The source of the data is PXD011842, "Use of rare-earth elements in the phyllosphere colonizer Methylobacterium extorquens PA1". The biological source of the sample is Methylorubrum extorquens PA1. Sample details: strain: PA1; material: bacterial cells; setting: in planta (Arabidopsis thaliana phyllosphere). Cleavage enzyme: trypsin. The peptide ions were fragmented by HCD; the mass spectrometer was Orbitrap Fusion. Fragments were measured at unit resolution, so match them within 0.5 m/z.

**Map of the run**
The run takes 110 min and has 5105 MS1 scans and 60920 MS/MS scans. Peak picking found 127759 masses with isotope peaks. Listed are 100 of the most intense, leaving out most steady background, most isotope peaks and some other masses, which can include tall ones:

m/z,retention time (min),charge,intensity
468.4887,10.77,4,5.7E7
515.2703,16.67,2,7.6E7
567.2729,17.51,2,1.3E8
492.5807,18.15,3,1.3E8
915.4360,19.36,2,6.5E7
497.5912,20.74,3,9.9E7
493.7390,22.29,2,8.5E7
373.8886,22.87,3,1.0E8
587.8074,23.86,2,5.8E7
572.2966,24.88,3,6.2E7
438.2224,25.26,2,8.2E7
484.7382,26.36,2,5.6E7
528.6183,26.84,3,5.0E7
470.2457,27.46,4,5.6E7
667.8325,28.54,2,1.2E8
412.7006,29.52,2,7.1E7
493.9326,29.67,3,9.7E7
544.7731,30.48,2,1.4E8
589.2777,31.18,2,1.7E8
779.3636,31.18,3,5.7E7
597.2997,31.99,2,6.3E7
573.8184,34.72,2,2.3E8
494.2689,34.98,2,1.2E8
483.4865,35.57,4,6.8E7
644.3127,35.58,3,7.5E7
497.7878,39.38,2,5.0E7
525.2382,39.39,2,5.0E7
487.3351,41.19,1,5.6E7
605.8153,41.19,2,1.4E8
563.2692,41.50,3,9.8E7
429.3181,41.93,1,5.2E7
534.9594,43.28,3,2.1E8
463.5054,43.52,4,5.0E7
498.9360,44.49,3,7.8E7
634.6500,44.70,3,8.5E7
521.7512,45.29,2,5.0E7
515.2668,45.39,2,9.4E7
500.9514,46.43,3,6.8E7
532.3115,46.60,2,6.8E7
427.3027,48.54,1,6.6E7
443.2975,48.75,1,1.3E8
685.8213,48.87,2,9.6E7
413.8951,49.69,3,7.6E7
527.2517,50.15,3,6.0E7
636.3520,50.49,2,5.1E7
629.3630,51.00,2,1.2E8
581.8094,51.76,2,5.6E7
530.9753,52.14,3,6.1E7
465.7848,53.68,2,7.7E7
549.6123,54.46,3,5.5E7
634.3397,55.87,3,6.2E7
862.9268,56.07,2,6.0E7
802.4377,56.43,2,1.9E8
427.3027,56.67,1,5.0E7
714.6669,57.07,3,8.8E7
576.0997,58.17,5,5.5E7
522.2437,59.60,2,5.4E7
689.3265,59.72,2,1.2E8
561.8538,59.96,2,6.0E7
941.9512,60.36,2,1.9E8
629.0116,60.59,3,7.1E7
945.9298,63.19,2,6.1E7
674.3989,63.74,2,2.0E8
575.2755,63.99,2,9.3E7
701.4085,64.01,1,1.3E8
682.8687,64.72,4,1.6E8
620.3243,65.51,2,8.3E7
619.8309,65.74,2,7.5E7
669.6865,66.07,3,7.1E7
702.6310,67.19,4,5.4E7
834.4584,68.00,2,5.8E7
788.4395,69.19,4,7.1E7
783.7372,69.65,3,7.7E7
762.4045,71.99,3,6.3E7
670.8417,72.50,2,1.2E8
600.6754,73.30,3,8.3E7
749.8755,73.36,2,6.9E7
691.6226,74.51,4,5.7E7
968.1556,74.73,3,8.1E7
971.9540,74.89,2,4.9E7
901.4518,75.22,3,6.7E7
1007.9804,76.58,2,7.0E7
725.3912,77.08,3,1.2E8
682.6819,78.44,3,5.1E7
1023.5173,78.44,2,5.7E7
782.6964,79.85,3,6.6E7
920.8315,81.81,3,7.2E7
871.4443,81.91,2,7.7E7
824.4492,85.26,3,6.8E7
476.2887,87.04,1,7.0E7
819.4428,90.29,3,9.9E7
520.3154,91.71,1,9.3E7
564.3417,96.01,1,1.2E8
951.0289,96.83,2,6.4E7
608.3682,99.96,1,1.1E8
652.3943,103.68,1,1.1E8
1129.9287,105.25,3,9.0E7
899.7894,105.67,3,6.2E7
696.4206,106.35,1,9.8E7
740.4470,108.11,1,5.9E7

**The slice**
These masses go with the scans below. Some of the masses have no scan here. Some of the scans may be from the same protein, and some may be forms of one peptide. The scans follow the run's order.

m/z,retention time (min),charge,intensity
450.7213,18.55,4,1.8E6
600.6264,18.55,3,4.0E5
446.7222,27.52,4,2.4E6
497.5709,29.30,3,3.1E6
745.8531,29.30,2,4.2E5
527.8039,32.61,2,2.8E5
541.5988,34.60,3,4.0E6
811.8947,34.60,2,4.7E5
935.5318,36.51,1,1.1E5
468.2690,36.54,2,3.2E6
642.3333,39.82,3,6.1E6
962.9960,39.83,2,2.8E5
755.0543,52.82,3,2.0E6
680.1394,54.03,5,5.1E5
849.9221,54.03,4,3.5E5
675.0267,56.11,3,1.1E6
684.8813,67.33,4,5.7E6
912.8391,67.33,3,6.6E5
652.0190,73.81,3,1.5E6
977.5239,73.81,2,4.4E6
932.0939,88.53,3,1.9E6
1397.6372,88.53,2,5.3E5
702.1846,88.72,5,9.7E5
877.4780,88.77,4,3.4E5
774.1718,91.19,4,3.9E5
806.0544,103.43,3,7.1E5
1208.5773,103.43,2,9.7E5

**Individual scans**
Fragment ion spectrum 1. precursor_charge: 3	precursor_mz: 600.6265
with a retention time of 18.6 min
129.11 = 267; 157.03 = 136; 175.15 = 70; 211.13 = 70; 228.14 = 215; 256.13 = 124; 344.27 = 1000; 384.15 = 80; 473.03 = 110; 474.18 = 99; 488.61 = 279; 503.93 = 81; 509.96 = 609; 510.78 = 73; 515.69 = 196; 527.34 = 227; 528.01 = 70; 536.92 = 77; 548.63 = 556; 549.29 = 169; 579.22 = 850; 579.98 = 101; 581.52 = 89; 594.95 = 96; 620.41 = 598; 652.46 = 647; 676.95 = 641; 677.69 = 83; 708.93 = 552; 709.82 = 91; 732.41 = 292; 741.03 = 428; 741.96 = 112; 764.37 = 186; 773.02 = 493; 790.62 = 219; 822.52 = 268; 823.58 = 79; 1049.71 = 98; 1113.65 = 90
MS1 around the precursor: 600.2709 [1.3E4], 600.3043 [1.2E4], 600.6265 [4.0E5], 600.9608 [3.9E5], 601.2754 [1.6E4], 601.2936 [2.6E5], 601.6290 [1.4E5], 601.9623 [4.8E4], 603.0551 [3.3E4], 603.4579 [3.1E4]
Fragment assignments: y1 +R (175.15), y6++ (344.27), y10++ (579.22), y11++ +M(+15.99) (652.46), y12++ +I (708.93), y13++ +Q (773.02), y13+++ (515.69), y14++ +V (822.52), b2 +GV (157.03), b3 +V (256.13), b4 +Q (384.15), b10 (1113.65), a2 (129.11), a3 (228.14), y12+++ or y8-H2O++ (473.03), y9++ or y13-H2O+++ (509.96), y14+++ or b10-H2O++ (548.63), p-H2O+++ (594.95)
Candidate sequences:
1) GVVQIM(+15.99)HGC(+57.02)DGRPTTR | near certain
Source protein: DUF1775 domain-containing protein (KEC54_08050, A0AAX3WMQ2, Methylorubrum extorquens)

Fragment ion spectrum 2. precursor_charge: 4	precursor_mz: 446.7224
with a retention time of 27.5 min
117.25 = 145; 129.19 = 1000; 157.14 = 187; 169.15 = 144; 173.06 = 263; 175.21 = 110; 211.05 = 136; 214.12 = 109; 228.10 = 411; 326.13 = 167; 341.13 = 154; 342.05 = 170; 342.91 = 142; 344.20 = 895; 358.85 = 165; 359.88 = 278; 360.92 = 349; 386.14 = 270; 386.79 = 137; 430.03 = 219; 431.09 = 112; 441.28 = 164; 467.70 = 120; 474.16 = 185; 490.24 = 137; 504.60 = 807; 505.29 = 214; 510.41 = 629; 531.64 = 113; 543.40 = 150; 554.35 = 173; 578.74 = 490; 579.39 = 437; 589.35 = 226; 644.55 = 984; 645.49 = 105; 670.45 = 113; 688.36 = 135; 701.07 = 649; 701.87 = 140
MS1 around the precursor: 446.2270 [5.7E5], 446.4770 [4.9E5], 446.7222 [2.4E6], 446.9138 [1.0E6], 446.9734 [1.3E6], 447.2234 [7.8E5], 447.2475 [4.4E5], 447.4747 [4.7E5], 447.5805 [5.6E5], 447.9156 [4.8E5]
Against scan 1, this peptide measures about 16.00 Da lighter. Shared peaks include scan 1's b2, y1, y6++ and y10++. Moved by the same mass, divided by the ion's charge: scan 1's y11++ to 644.55, y12++ to 701.07.
Fragment assignments: y1 +R (175.21), y4 +PTT (474.16), y6++ +GR (344.20), y9++ +GC(+57.02)D (510.41), y10++ +H (578.74), y11++ +M (644.55), y11+++ (430.03), y12++ +I (701.07), y12+++ (467.70), y14+++ +VQ (543.40), b2 +GV (157.14), y6-NH3 (670.45), a2 (129.19), a3 (228.10)
Candidate sequences:
1) GVVQIMHGC(+57.02)DGRPTTR | near certain
Source protein: DUF1775 domain-containing protein (KEC54_08050, A0AAX3WMQ2, Methylorubrum extorquens)

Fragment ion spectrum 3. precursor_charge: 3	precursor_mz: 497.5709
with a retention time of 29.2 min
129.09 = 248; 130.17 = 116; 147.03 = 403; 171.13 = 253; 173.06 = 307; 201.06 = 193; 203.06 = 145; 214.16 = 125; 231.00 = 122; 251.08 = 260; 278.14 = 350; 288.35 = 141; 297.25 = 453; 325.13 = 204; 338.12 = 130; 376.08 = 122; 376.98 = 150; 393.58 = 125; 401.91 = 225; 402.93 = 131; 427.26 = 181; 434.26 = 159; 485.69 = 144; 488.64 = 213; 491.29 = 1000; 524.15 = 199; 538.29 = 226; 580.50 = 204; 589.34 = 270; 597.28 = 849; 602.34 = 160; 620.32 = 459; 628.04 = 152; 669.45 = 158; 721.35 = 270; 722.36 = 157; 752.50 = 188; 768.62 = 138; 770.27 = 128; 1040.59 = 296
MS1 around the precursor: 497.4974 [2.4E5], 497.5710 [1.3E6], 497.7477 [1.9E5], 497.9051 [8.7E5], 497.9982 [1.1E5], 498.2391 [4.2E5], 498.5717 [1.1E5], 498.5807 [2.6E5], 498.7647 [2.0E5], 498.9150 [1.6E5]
Fragment assignments: y1 +K (147.03), y2 +M (278.14), y4 +GV (434.26), y5 +G (491.29), y6 +E (620.32), y7 +T (721.35), y10 +SMT (1040.59), y11++ +H (589.34), b2 +AE (201.06), b5 +IHS (538.29), b6 +M (669.45), b7 +T (770.27), y1-H2O (129.09), y6-H2O (602.34), y11-H2O++ (580.50), b8-H2O++ (427.26), a2 (173.06), y7 M+1 (722.36)
Candidate sequences:
1) AEIHSMTTEGGVMK | near certain
Source protein: DUF1775 domain-containing protein (KEC54_08050, A0AAX3WMQ2, Methylorubrum extorquens)

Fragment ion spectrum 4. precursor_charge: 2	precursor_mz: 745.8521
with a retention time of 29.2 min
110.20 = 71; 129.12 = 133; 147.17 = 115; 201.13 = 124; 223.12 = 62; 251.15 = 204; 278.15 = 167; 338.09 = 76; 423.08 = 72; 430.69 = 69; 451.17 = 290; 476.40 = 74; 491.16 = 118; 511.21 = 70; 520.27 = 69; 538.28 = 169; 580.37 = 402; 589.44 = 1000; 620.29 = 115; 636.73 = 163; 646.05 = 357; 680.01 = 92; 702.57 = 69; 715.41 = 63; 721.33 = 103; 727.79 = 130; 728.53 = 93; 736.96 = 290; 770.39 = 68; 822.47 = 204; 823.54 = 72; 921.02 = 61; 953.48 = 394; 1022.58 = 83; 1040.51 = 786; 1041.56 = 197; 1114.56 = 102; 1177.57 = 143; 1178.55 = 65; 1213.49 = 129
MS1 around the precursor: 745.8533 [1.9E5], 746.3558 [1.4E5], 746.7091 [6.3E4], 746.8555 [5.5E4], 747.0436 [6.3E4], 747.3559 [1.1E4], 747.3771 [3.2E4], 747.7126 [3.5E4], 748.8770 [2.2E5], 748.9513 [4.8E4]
Same neutral mass as scan 3, in a different charge state and at about the same time. The peaks in common include scan 3's b7, y1, y2, y5, y6, y7, y10 and y11++.
Fragment assignments: y1 +K (147.17), y2 +M (278.15), y5 +GGV (491.16), y6 +E (620.29), y7 +T (721.33), y8 +T (822.47), y9 +M (953.48), y10 +S (1040.51), y11 +H (1177.57), y11++ (589.44), y12++ +I (646.05), b2 +AE (201.13), b4 +IH (451.17), b5 +S (538.28), b7 +MT (770.39), b11 (1114.56), b12 +V (1213.49), y1-H2O (129.12), y10-H2O (1022.58), y11-H2O++ (580.37), b5-H2O (520.27), p-H2O++ (736.96), Imm-H (110.20), y8 M+1 (823.54), y10 M+1 (1041.56), y11 M+1 (1178.55)
Candidate sequences:
1) AEIHSMTTEGGVMK | near certain
Source protein: DUF1775 domain-containing protein (KEC54_08050, A0AAX3WMQ2, Methylorubrum extorquens)

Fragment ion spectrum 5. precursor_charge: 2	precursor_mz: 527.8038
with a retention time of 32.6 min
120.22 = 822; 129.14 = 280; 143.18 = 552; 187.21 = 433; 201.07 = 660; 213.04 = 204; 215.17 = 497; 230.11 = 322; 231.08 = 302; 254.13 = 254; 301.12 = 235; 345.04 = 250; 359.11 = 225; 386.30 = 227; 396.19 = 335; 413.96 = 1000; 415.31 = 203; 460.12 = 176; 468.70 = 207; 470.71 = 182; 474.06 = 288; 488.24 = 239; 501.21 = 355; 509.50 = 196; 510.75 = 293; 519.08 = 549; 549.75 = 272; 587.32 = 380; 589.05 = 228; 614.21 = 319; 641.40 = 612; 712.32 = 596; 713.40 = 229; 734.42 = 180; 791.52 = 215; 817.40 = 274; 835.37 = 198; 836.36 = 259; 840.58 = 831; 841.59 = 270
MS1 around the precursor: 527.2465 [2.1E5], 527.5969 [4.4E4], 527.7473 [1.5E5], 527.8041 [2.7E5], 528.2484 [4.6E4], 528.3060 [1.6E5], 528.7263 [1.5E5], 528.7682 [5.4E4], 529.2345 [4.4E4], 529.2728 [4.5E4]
Fragment assignments: y6 (641.40), y7 +A (712.32), y9 +GA (840.58), b2 +LT (215.17), b3-H2O (254.13), b5-H2O (396.19), b8-H2O (734.42), a2 (187.21), a5 (386.30), p-H2O++ (519.08), y7 M+1 (713.40), y9 M+1 (841.59)
Candidate sequences:
1) LTGAAIPQAGR | toss-up
Source protein: DUF1775 domain-containing protein (KEC54_08050, A0AAX3WMQ2, Methylorubrum extorquens), if the peptide is right

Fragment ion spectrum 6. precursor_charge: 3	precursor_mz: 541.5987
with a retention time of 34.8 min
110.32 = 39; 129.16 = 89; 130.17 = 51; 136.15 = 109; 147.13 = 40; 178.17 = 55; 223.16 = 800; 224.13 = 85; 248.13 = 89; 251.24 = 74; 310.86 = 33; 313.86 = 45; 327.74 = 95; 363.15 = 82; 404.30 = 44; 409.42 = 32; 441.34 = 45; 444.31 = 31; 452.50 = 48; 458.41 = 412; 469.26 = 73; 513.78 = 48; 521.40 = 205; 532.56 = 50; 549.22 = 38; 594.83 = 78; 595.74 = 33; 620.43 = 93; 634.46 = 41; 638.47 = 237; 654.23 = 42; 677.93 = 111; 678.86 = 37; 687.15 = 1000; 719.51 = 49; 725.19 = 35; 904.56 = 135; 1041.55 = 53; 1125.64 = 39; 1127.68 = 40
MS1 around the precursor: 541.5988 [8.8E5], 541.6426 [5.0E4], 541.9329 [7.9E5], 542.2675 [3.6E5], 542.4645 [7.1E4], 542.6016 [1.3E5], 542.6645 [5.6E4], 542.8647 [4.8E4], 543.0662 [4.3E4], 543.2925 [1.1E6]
Fragment assignments: y1 +K (147.13), y2 +T (248.13), y4 +GV (404.30), y6 +SE (620.43), y6++ (310.86), y10 (1041.55), y10++ (521.40), y11++ +F (594.83), y12++ +S (638.47), y13++ +P (687.15), y13+++ (458.41), b2 +SY (251.24), y1-H2O (129.16), y13-H2O++ (677.93), a2 (223.16), y9 or b8 (904.56), Imm-H (110.32), Imm-Y (136.15)
Candidate sequences:
1) SYPSFHGQVSEGVTK | near certain
Source protein: DUF1775 domain-containing protein (KEC54_08050, A0AAX3WMQ2, Methylorubrum extorquens)

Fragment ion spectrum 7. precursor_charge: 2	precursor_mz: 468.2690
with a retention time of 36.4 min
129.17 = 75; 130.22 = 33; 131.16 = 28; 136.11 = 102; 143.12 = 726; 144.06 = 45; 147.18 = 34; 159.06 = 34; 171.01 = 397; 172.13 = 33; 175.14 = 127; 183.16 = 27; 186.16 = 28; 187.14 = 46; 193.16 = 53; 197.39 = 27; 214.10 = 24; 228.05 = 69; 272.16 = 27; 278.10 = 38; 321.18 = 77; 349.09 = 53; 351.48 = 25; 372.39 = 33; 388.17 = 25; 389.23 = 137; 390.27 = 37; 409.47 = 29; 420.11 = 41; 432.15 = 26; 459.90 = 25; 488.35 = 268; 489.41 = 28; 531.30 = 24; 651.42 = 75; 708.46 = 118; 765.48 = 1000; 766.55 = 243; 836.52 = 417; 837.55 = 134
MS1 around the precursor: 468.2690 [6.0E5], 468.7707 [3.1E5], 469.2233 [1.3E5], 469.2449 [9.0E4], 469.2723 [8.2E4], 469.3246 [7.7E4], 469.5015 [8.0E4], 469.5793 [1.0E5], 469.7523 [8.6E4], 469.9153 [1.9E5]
Fragment assignments: y1 +R (175.14), y3 +TL (389.23), y4 +V (488.35), y5 +Y (651.42), y6 +G (708.46), y7 +G (765.48), y8 +A (836.52), b2 +VA (171.01), b3 +G (228.05), a2 (143.12), Imm-Y (136.11), y3 M+1 (390.27), y4 M+1 (489.41), y7 M+1 (766.55), y8 M+1 (837.55)
Candidate sequences:
1) VAGGYVTLR | near certain
Source protein: DUF1775 domain-containing protein (KEC54_08050, A0AAX3WMQ2, Methylorubrum extorquens)

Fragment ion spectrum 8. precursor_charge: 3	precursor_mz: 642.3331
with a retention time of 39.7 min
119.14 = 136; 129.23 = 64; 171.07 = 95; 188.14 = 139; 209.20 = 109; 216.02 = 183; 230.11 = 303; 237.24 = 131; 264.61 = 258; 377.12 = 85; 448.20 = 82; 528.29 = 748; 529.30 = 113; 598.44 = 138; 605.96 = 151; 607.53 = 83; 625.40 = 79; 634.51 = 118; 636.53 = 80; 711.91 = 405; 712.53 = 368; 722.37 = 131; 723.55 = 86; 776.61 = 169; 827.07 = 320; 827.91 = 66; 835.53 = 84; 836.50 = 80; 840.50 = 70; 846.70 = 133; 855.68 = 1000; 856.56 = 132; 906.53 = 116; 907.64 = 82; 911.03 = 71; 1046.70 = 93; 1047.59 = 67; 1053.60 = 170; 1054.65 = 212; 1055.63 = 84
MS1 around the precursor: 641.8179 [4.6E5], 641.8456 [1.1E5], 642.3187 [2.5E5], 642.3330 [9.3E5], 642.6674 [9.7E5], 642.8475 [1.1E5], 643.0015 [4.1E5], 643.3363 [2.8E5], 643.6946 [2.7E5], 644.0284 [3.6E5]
Fragment assignments: y5 (528.29), y5++ (264.61), y7 +AI (712.53), y9 +GA (840.50), y11 +LT (1054.65), y12++ +R (605.96), y14++ +PD (711.91), y15++ +E (776.61), y16++ +T (827.07), y17++ +G (855.68), b2 +NT (216.02), b12++ (607.53), a2 (188.14), b12-H2O++ or y18-H2O+++ (598.44), p-H2O+++ (636.53), y5 M+1 (529.30), y11 M+1 (1055.63)
Candidate sequences:
1) NTGTEPDRLTGAAIPQAGR | near certain
Source protein: DUF1775 domain-containing protein (KEC54_08050, A0AAX3WMQ2, Methylorubrum extorquens)

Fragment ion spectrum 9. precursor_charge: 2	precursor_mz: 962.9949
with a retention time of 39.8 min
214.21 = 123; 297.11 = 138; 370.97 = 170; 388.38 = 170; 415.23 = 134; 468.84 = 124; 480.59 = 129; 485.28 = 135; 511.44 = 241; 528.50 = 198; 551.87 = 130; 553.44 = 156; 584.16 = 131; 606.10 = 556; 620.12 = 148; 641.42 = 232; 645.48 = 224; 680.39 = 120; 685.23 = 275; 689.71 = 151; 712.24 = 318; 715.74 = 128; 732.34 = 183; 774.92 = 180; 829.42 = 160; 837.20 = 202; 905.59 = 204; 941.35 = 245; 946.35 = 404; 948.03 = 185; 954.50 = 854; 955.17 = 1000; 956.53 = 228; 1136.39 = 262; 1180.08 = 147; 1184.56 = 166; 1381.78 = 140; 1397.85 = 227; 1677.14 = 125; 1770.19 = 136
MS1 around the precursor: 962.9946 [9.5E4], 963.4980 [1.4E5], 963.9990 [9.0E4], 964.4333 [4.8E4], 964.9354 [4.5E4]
Fragment assignments: y5 (528.50), y6 +I (641.42), y10 (941.35), y12++ +RL (606.10), b14 (1397.85), y2-H2O (214.21), y5-NH3 (511.44), b5-H2O (485.28), a9 (956.53), y7 or y14++ (712.24)
Candidate sequences:
1) NTGTEPDRLTGAAIPQAGR | very likely
Source protein: DUF1775 domain-containing protein (KEC54_08050, A0AAX3WMQ2, Methylorubrum extorquens)

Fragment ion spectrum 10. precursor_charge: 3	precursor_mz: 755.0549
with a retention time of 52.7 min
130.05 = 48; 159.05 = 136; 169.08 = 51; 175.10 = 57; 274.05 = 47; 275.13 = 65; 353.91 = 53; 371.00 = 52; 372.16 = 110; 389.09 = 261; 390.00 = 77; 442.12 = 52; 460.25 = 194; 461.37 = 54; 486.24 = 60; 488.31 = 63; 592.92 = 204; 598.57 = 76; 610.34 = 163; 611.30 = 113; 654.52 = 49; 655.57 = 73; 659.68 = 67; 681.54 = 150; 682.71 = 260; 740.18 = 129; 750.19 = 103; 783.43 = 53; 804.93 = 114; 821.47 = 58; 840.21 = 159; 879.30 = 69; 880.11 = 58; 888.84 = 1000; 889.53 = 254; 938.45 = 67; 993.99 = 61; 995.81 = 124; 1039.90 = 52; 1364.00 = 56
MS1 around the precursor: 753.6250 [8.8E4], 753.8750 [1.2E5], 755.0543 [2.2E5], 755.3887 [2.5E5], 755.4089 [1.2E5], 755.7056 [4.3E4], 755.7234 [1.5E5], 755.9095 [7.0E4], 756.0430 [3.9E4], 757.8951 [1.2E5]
Fragment assignments: y1 +R (175.10), y6 (610.34), y7 +A (681.54), y14 (1364.00), y14++ (682.71), y15++ +N(+0.98) (740.18), y16++ +E (804.93), y17++ +A (840.21), y18++ +P (888.84), y18+++ (592.92), y19++ +V (938.45), b3 +WSD (389.09), b4 +V (488.31), b3-NH3 (372.16), a4 (460.25), y20++ or b20++ (995.81), Imm-W (159.05), b3 M+1 (390.00)
Candidate sequences:
1) WSDVPAEN(+0.98)GNAQALKAPAPAVR | likely
2) WSDVPAENGN(+0.98)AQALKAPAPAVR | long shot
3) WSDVPAENGNAQ(+0.98)ALKAPAPAVR | long shot
Same sequence; the site is what is uncertain.
Source protein: DUF1775 domain-containing protein (KEC54_08050, A0AAX3WMQ2, Methylorubrum extorquens)

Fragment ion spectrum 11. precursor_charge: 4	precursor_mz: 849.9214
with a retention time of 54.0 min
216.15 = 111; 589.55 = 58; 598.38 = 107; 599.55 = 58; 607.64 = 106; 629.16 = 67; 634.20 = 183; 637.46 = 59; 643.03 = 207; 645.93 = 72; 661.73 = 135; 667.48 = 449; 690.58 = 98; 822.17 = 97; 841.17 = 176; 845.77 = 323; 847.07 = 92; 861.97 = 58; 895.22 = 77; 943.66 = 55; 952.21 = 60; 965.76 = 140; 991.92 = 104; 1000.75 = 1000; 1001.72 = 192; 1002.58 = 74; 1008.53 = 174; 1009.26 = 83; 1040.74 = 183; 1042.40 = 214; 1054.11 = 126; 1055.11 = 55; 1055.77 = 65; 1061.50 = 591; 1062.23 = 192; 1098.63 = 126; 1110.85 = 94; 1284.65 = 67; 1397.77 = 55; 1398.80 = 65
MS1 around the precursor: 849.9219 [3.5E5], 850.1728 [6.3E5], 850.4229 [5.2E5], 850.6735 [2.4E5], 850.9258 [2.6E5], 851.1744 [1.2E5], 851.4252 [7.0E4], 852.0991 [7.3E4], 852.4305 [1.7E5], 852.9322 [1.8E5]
Relative to scan 8, this peptide measures about 1471.68 Da heavier. Shared peaks include that scan's b2 and b12++. Shifted by that mass, divided by the ion's charge: that scan's y5++ to 1000.75 (y19++ here).
Fragment assignments: y8 (822.17), y11++ +HSM (589.55), y12++ +I (645.93), y18++ (952.21), y19++ +P (1000.75), y19+++ (667.48), y26+++ (895.22), y28+++ +PD (965.76), y29+++ +E (1008.53), y30+++ +T (1042.40), y31+++ +G (1061.50), b2 +NT (216.15), b12++ (607.64), b13 +A (1284.65), b13++ (643.03), b14 +I (1397.77), b21++ (1054.11), b22++ +I (1110.85), b14-H2O++ (690.58), y19-H2O++ or y19-NH3++ (991.92), b31+++ or y10 (1040.74), p-H2O++++ (845.77)
Candidate sequences:
1) NTGTEPDRLTGAAIPQAGRAEIHSMTTEGGVMK | very likely
Source protein: DUF1775 domain-containing protein (KEC54_08050, A0AAX3WMQ2, Methylorubrum extorquens)

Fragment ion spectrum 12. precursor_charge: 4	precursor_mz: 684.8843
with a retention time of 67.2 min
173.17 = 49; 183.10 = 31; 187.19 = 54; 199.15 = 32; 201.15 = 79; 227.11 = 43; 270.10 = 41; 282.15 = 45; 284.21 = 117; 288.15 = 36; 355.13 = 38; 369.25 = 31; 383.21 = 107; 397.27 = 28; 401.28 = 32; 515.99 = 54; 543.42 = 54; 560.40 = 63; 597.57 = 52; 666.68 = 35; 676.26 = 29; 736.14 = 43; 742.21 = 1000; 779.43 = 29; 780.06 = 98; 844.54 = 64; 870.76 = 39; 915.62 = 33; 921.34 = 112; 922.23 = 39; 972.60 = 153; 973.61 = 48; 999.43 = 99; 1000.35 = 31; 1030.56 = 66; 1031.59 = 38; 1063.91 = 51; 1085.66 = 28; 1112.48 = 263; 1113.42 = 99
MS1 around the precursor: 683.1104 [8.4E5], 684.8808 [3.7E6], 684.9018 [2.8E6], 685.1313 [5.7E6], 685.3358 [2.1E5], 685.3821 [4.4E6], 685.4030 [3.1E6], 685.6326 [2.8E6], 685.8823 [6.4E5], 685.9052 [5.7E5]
Fragment assignments: y9 (1030.56), y9++ (515.99), y16++ (870.76), y17++ +T (921.34), y19++ +GV (999.43), y20++ +E (1063.91), y21++ +P (1112.48), b2 +IS (201.15), b4 +VT (401.28), y8-H2O (915.62), b2-H2O (183.10), b3-H2O (282.15), b4-H2O (383.21), a2 (173.17), y13++ or y21+++ (742.21), y9 M+1 (1031.59)
Candidate sequences:
1) ISVTIPEGVTGAKPMPKPGWTIETVK | very likely
Source protein: DUF1775 domain-containing protein (KEC54_08050, A0AAX3WMQ2, Methylorubrum extorquens)

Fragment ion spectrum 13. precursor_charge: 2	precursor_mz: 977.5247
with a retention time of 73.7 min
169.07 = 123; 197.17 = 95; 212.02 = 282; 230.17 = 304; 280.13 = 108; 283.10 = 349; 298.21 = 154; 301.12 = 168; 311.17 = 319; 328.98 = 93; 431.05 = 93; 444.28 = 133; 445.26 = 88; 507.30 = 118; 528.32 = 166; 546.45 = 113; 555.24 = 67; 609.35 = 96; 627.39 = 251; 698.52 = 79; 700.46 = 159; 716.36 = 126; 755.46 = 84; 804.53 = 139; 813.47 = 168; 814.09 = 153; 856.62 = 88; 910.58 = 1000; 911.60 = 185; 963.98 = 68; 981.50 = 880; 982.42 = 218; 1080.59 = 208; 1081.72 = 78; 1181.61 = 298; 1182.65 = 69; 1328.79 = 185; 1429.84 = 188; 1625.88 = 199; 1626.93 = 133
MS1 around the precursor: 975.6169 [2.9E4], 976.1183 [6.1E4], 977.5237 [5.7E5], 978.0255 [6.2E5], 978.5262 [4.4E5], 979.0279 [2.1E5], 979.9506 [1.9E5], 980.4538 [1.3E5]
Fragment assignments: y4 (444.28), y7 +GAQ (700.46), y8 +I (813.47), y9 +P (910.58), y10 +A (981.50), y11 +V (1080.59), y12 +T (1181.61), y13 +F (1328.79), y14 +T (1429.84), y16 +PV (1625.88), b3 +AGT (230.17), y5-NH3 (555.24), y16-H2O++ (804.53), b3-H2O (212.02), b4-H2O (311.17), b6-H2O (507.30), b7-NH3 (609.35), b8-H2O (755.46), b9-H2O (856.62), y9 M+1 (911.60), y10 M+1 (982.42), y11 M+1 (1081.72), y12 M+1 (1182.65), y16 M+1 (1626.93)
Candidate sequences:
1) AGTVPVTFTVAPIGAQGPDR | near certain
Source protein: DUF1775 domain-containing protein (KEC54_08050, A0AAX3WMQ2, Methylorubrum extorquens)

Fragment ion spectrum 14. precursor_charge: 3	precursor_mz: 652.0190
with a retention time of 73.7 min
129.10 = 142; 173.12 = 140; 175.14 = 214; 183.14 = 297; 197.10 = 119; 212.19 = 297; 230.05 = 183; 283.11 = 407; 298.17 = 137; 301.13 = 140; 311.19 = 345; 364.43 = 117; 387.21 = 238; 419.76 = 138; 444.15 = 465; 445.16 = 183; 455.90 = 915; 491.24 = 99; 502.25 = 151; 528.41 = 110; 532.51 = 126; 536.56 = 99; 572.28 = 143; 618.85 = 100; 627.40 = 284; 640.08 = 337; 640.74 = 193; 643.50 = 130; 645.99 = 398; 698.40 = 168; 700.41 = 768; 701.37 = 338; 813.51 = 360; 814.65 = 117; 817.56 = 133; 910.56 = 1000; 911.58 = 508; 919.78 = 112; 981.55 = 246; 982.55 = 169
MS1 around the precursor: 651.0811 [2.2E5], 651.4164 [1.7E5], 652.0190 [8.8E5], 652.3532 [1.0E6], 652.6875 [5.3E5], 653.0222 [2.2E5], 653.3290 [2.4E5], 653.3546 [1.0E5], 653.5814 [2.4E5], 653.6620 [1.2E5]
The same neutral mass as scan 13, in a different charge state and at about the same time. The peaks in common include that scan's b3, y4, y7, y9 and y10.
Fragment assignments: y1 +R (175.14), y3 +PD (387.21), y4 +G (444.15), y5 +Q (572.28), y7 +GA (700.41), y9 +PI (910.56), y9++ (455.90), y10 +A (981.55), y10++ (491.24), b2 +AG (129.10), b3 +T (230.05), b3-H2O (212.19), b4-H2O (311.19), b13-H2O++ (618.85), y8 or y16++ (813.51), p-H2O+++ (645.99), y4 M+1 (445.16), y7 M+1 (701.37), y9 M+1 (911.58), y10 M+1 (982.55)
Candidate sequences:
1) AGTVPVTFTVAPIGAQGPDR | near certain
Source protein: DUF1775 domain-containing protein (KEC54_08050, A0AAX3WMQ2, Methylorubrum extorquens)

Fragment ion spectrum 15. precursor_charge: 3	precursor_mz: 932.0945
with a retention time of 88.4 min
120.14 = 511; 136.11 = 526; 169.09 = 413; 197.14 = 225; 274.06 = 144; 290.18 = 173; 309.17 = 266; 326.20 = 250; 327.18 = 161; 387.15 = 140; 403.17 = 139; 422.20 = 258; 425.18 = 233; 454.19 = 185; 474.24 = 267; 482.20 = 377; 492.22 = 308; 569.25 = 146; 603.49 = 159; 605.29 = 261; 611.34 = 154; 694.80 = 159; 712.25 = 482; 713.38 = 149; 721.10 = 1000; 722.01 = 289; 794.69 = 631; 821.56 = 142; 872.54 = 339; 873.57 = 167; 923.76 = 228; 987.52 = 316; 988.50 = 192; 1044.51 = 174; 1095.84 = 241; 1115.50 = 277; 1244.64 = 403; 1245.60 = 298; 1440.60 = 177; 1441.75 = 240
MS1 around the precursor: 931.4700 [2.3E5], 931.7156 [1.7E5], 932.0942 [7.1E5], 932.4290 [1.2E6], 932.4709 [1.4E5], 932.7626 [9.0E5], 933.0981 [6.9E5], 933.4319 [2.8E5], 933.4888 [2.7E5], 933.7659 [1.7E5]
Fragment assignments: y3 +SYR (425.18), y4 +G (482.20), y5 +E (611.34), y6 +T (712.25), y7 +C(+57.02) (872.54), y8 +D (987.52), y9 +Q (1115.50), y10 +E (1244.64), y12 +PV (1440.60), y12++ (721.10), y13++ +F (794.69), y19++ (1095.84), b4 (387.15), b6 +FA (605.29), b11 (1044.51), Imm-F (120.14), Imm-Y (136.11), y6 M+1 (713.38), y7 M+1 (873.57), y8 M+1 (988.50), y10 M+1 (1245.60)
Candidate sequences:
1) ISDAFAPGATIYFPVEQDC(+57.02)TEGSYR | near certain
Source protein: DUF1775 domain-containing protein (KEC54_08050, A0AAX3WMQ2, Methylorubrum extorquens)

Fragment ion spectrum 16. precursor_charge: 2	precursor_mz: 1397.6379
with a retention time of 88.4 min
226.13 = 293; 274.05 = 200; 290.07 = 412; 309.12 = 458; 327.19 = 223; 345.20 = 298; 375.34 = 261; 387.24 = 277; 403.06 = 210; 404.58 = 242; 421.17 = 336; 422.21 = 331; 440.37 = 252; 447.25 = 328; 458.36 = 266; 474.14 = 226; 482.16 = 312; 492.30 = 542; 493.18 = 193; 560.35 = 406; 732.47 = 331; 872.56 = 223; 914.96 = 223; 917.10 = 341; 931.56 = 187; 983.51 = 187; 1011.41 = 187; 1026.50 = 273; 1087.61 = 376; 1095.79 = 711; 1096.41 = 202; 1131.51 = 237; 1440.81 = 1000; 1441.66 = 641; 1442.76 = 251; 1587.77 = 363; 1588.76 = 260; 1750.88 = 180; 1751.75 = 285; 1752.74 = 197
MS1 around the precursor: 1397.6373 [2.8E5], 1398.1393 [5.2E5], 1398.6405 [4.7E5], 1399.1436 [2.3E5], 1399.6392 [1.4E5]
The same neutral mass as scan 15, at another charge and at about the same time. The peaks in common include that scan's b4, y4, y7, y12 and y19++.
Fragment assignments: y4 (482.16), y7 +C(+57.02)TE (872.56), y12 (1440.81), y13 +F (1587.77), y14 +Y (1750.88), y19++ (1095.79), y20++ +A (1131.51), b4 (387.24), b10 (931.56), b11-H2O (1026.50), y12 M+1 (1441.66), y13 M+1 (1588.76)
Candidate sequences:
1) ISDAFAPGATIYFPVEQDC(+57.02)TEGSYR | very likely
Source protein: DUF1775 domain-containing protein (KEC54_08050, A0AAX3WMQ2, Methylorubrum extorquens)

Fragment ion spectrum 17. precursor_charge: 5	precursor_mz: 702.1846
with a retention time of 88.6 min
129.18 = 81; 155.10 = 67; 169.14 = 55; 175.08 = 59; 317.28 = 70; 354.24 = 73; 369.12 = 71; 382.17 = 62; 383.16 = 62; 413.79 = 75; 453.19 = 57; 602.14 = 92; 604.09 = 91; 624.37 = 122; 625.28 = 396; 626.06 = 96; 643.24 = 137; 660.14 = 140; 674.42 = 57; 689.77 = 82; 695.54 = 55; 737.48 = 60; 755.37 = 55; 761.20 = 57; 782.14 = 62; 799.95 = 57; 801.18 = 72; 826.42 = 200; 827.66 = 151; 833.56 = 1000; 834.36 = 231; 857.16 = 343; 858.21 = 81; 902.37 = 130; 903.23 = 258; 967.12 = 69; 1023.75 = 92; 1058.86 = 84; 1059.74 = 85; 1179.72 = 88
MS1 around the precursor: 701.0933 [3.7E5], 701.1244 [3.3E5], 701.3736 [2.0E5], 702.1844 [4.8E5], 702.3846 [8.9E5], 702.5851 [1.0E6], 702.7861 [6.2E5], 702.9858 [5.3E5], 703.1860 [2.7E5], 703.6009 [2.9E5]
Fragment assignments: y3 +GLK (317.28), y10 (1179.72), y16++ (902.37), y19++ +ALK (1058.86), y24+++ (833.56), y25+++ +A (857.16), b8 (755.37), b9 +A (826.42), b9++ (413.79), y1-H2O (129.18), b7-H2O (624.37), b8-H2O (737.48), a2 (175.08)
Candidate sequences:
1) MAPVEGGLALAPGAGVALKPGGYHLMFLDLKDGLK | very likely
Source protein: DUF1775 domain-containing protein (KEC54_08050, A0AAX3WMQ2, Methylorubrum extorquens)

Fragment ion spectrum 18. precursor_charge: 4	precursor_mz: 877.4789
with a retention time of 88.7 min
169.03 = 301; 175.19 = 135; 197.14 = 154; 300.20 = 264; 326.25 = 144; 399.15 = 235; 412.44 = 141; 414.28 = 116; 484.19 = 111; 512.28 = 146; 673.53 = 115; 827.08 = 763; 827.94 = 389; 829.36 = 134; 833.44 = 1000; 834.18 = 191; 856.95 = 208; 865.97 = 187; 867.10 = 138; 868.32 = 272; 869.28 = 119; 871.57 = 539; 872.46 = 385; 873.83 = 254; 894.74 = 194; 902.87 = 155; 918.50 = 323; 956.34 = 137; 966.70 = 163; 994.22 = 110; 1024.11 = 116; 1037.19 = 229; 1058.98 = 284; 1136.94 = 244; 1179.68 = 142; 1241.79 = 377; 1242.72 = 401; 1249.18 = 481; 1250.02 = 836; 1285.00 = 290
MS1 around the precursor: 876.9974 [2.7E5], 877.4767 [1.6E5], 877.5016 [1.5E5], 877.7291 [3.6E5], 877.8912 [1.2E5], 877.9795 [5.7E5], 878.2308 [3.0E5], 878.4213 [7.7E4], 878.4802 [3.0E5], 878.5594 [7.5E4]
The same neutral mass as scan 17, at another charge and at about the same time. The peaks in common include that scan's y10, y16++, y19++, y24+++ and y25+++.
Fragment assignments: y6 (673.53), y10 (1179.68), y16++ (902.87), y17++ +K (966.70), y19++ +AL (1058.98), y21++ +GV (1136.94), y24++ +PGA (1249.18), y24+++ (833.44), y25++ +A (1285.00), y25+++ (856.95), y26+++ +L (894.74), y27+++ +A (918.50), y30+++ +GGL (994.22), y31+++ +E (1037.19), b4 (399.15), y4-H2O (414.28), a2 (175.19), b3 or y3-NH3 (300.20)
Candidate sequences:
1) MAPVEGGLALAPGAGVALKPGGYHLMFLDLKDGLK | very likely
Source protein: DUF1775 domain-containing protein (KEC54_08050, A0AAX3WMQ2, Methylorubrum extorquens)

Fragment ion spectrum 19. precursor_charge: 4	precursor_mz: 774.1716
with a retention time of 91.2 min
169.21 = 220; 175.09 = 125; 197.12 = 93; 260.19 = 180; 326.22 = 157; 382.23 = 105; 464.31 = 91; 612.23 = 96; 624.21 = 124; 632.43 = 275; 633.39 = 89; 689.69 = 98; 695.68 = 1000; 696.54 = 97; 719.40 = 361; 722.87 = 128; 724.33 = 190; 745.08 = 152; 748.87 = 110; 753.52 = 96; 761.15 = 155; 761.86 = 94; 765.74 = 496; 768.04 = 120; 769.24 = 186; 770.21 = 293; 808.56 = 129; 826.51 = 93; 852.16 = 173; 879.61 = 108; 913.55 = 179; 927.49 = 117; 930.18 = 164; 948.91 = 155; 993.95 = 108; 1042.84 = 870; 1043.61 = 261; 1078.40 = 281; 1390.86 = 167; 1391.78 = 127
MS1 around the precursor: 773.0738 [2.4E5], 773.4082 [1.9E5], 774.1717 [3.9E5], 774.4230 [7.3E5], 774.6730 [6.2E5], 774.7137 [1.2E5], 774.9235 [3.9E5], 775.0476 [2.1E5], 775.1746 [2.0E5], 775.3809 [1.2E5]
Compared with scan 18, the neutral mass is about 413.23 Da lighter. Shifted by that mass, divided by the ion's charge: that scan's y6 to 260.19 (y2 here), y19++ to 852.16 (y15++ here), y24++ to 1042.84 (y20++ here), y24+++ to 695.68 (y20+++ here), y25++ to 1078.40 (y21++ here).
Fragment assignments: y2 +LK (260.19), y7 (879.61), y12 (1390.86), y15++ +ALK (852.16), y19++ (993.95), y20++ +P (1042.84), y20+++ (695.68), y21++ +A (1078.40), y21+++ (719.40), b9 (826.51), b7-H2O (624.21), b9-H2O (808.56), b17-H2O++ (722.87), a2 (175.09)
Candidate sequences:
1) MAPVEGGLALAPGAGVALKPGGYHLMFLDLK | very likely
Source protein: DUF1775 domain-containing protein (KEC54_08050, A0AAX3WMQ2, Methylorubrum extorquens)

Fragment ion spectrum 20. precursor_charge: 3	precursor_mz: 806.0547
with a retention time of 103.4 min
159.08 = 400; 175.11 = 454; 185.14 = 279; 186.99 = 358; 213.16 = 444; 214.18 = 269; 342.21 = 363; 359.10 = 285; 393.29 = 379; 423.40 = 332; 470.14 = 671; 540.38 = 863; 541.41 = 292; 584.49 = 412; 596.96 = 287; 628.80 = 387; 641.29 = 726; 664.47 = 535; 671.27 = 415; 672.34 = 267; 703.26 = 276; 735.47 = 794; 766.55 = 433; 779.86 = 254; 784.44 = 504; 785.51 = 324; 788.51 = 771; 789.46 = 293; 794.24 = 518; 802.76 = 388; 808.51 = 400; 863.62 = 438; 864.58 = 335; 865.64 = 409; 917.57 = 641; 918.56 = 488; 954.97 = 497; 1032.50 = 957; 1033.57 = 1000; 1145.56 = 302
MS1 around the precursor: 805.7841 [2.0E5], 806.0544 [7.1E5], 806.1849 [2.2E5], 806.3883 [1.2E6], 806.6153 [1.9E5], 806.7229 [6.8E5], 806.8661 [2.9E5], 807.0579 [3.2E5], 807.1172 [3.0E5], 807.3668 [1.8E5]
Fragment assignments: y1 +R (175.11), y3 +FA (393.29), y4 +F (540.38), y5 +T (641.29), y6 +F (788.51), y7 +E (917.57), y8 +D (1032.50), y9 +I (1145.56), b8-H2O (784.44), Imm-W (159.08), y4 M+1 (541.41), b8-H2O M+1 (785.51), y6 M+1 (789.46)
Candidate sequences:
1) ITWSGGSLPDEQIDEFTFFAR | near certain
Source protein: DUF1775 domain-containing protein (KEC54_08050, A0AAX3WMQ2, Methylorubrum extorquens)

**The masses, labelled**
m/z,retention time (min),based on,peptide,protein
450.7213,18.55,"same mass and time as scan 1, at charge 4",GVVQIM(+15.99)HGC(+57.02)DGRPTTR,DUF1775 domain-containing protein (A0AAX3WMQ2)
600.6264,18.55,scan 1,GVVQIM(+15.99)HGC(+57.02)DGRPTTR,DUF1775 domain-containing protein (A0AAX3WMQ2)
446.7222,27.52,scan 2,GVVQIMHGC(+57.02)DGRPTTR,DUF1775 domain-containing protein (A0AAX3WMQ2)
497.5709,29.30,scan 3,AEIHSMTTEGGVMK,DUF1775 domain-containing protein (A0AAX3WMQ2)
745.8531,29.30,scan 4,AEIHSMTTEGGVMK,DUF1775 domain-containing protein (A0AAX3WMQ2)
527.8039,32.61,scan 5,LTGAAIPQAGR (uncertain),"DUF1775 domain-containing protein (A0AAX3WMQ2), if the peptide is right"
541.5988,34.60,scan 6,SYPSFHGQVSEGVTK,DUF1775 domain-containing protein (A0AAX3WMQ2)
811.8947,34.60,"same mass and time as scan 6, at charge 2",SYPSFHGQVSEGVTK,DUF1775 domain-containing protein (A0AAX3WMQ2)
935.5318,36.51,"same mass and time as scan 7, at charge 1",VAGGYVTLR,DUF1775 domain-containing protein (A0AAX3WMQ2)
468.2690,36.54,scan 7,VAGGYVTLR,DUF1775 domain-containing protein (A0AAX3WMQ2)
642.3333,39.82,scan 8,NTGTEPDRLTGAAIPQAGR,DUF1775 domain-containing protein (A0AAX3WMQ2)
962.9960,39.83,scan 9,NTGTEPDRLTGAAIPQAGR,DUF1775 domain-containing protein (A0AAX3WMQ2)
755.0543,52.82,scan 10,WSDVPAEN(+0.98)GNAQALKAPAPAVR (site uncertain),DUF1775 domain-containing protein (A0AAX3WMQ2)
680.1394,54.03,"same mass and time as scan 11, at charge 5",NTGTEPDRLTGAAIPQAGRAEIHSMTTEGGVMK,DUF1775 domain-containing protein (A0AAX3WMQ2)
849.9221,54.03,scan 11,NTGTEPDRLTGAAIPQAGRAEIHSMTTEGGVMK,DUF1775 domain-containing protein (A0AAX3WMQ2)
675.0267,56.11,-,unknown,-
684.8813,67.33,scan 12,ISVTIPEGVTGAKPMPKPGWTIETVK,DUF1775 domain-containing protein (A0AAX3WMQ2)
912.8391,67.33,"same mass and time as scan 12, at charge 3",ISVTIPEGVTGAKPMPKPGWTIETVK,DUF1775 domain-containing protein (A0AAX3WMQ2)
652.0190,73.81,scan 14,AGTVPVTFTVAPIGAQGPDR,DUF1775 domain-containing protein (A0AAX3WMQ2)
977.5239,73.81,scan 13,AGTVPVTFTVAPIGAQGPDR,DUF1775 domain-containing protein (A0AAX3WMQ2)
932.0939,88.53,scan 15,ISDAFAPGATIYFPVEQDC(+57.02)TEGSYR,DUF1775 domain-containing protein (A0AAX3WMQ2)
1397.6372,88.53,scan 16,ISDAFAPGATIYFPVEQDC(+57.02)TEGSYR,DUF1775 domain-containing protein (A0AAX3WMQ2)
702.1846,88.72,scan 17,MAPVEGGLALAPGAGVALKPGGYHLMFLDLKDGLK,DUF1775 domain-containing protein (A0AAX3WMQ2)
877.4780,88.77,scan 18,MAPVEGGLALAPGAGVALKPGGYHLMFLDLKDGLK,DUF1775 domain-containing protein (A0AAX3WMQ2)
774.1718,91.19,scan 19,MAPVEGGLALAPGAGVALKPGGYHLMFLDLK,DUF1775 domain-containing protein (A0AAX3WMQ2)
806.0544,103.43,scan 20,ITWSGGSLPDEQIDEFTFFAR,DUF1775 domain-containing protein (A0AAX3WMQ2)
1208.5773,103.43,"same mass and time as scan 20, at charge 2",ITWSGGSLPDEQIDEFTFFAR,DUF1775 domain-containing protein (A0AAX3WMQ2)

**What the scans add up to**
- Scans 1, 2, 3, 4, 6, 7, 8, 9, 10, 11, 12, 13, 14, 15, 16, 17, 18, 19 and 20: 13 peptides of DUF1775 domain-containing protein (KEC54_08050, A0AAX3WMQ2, Methylorubrum extorquens). These scans cover residues 54-95, 101-183, 231-307 and 321-340 of its 362 residues. Scan 5 may belong here too.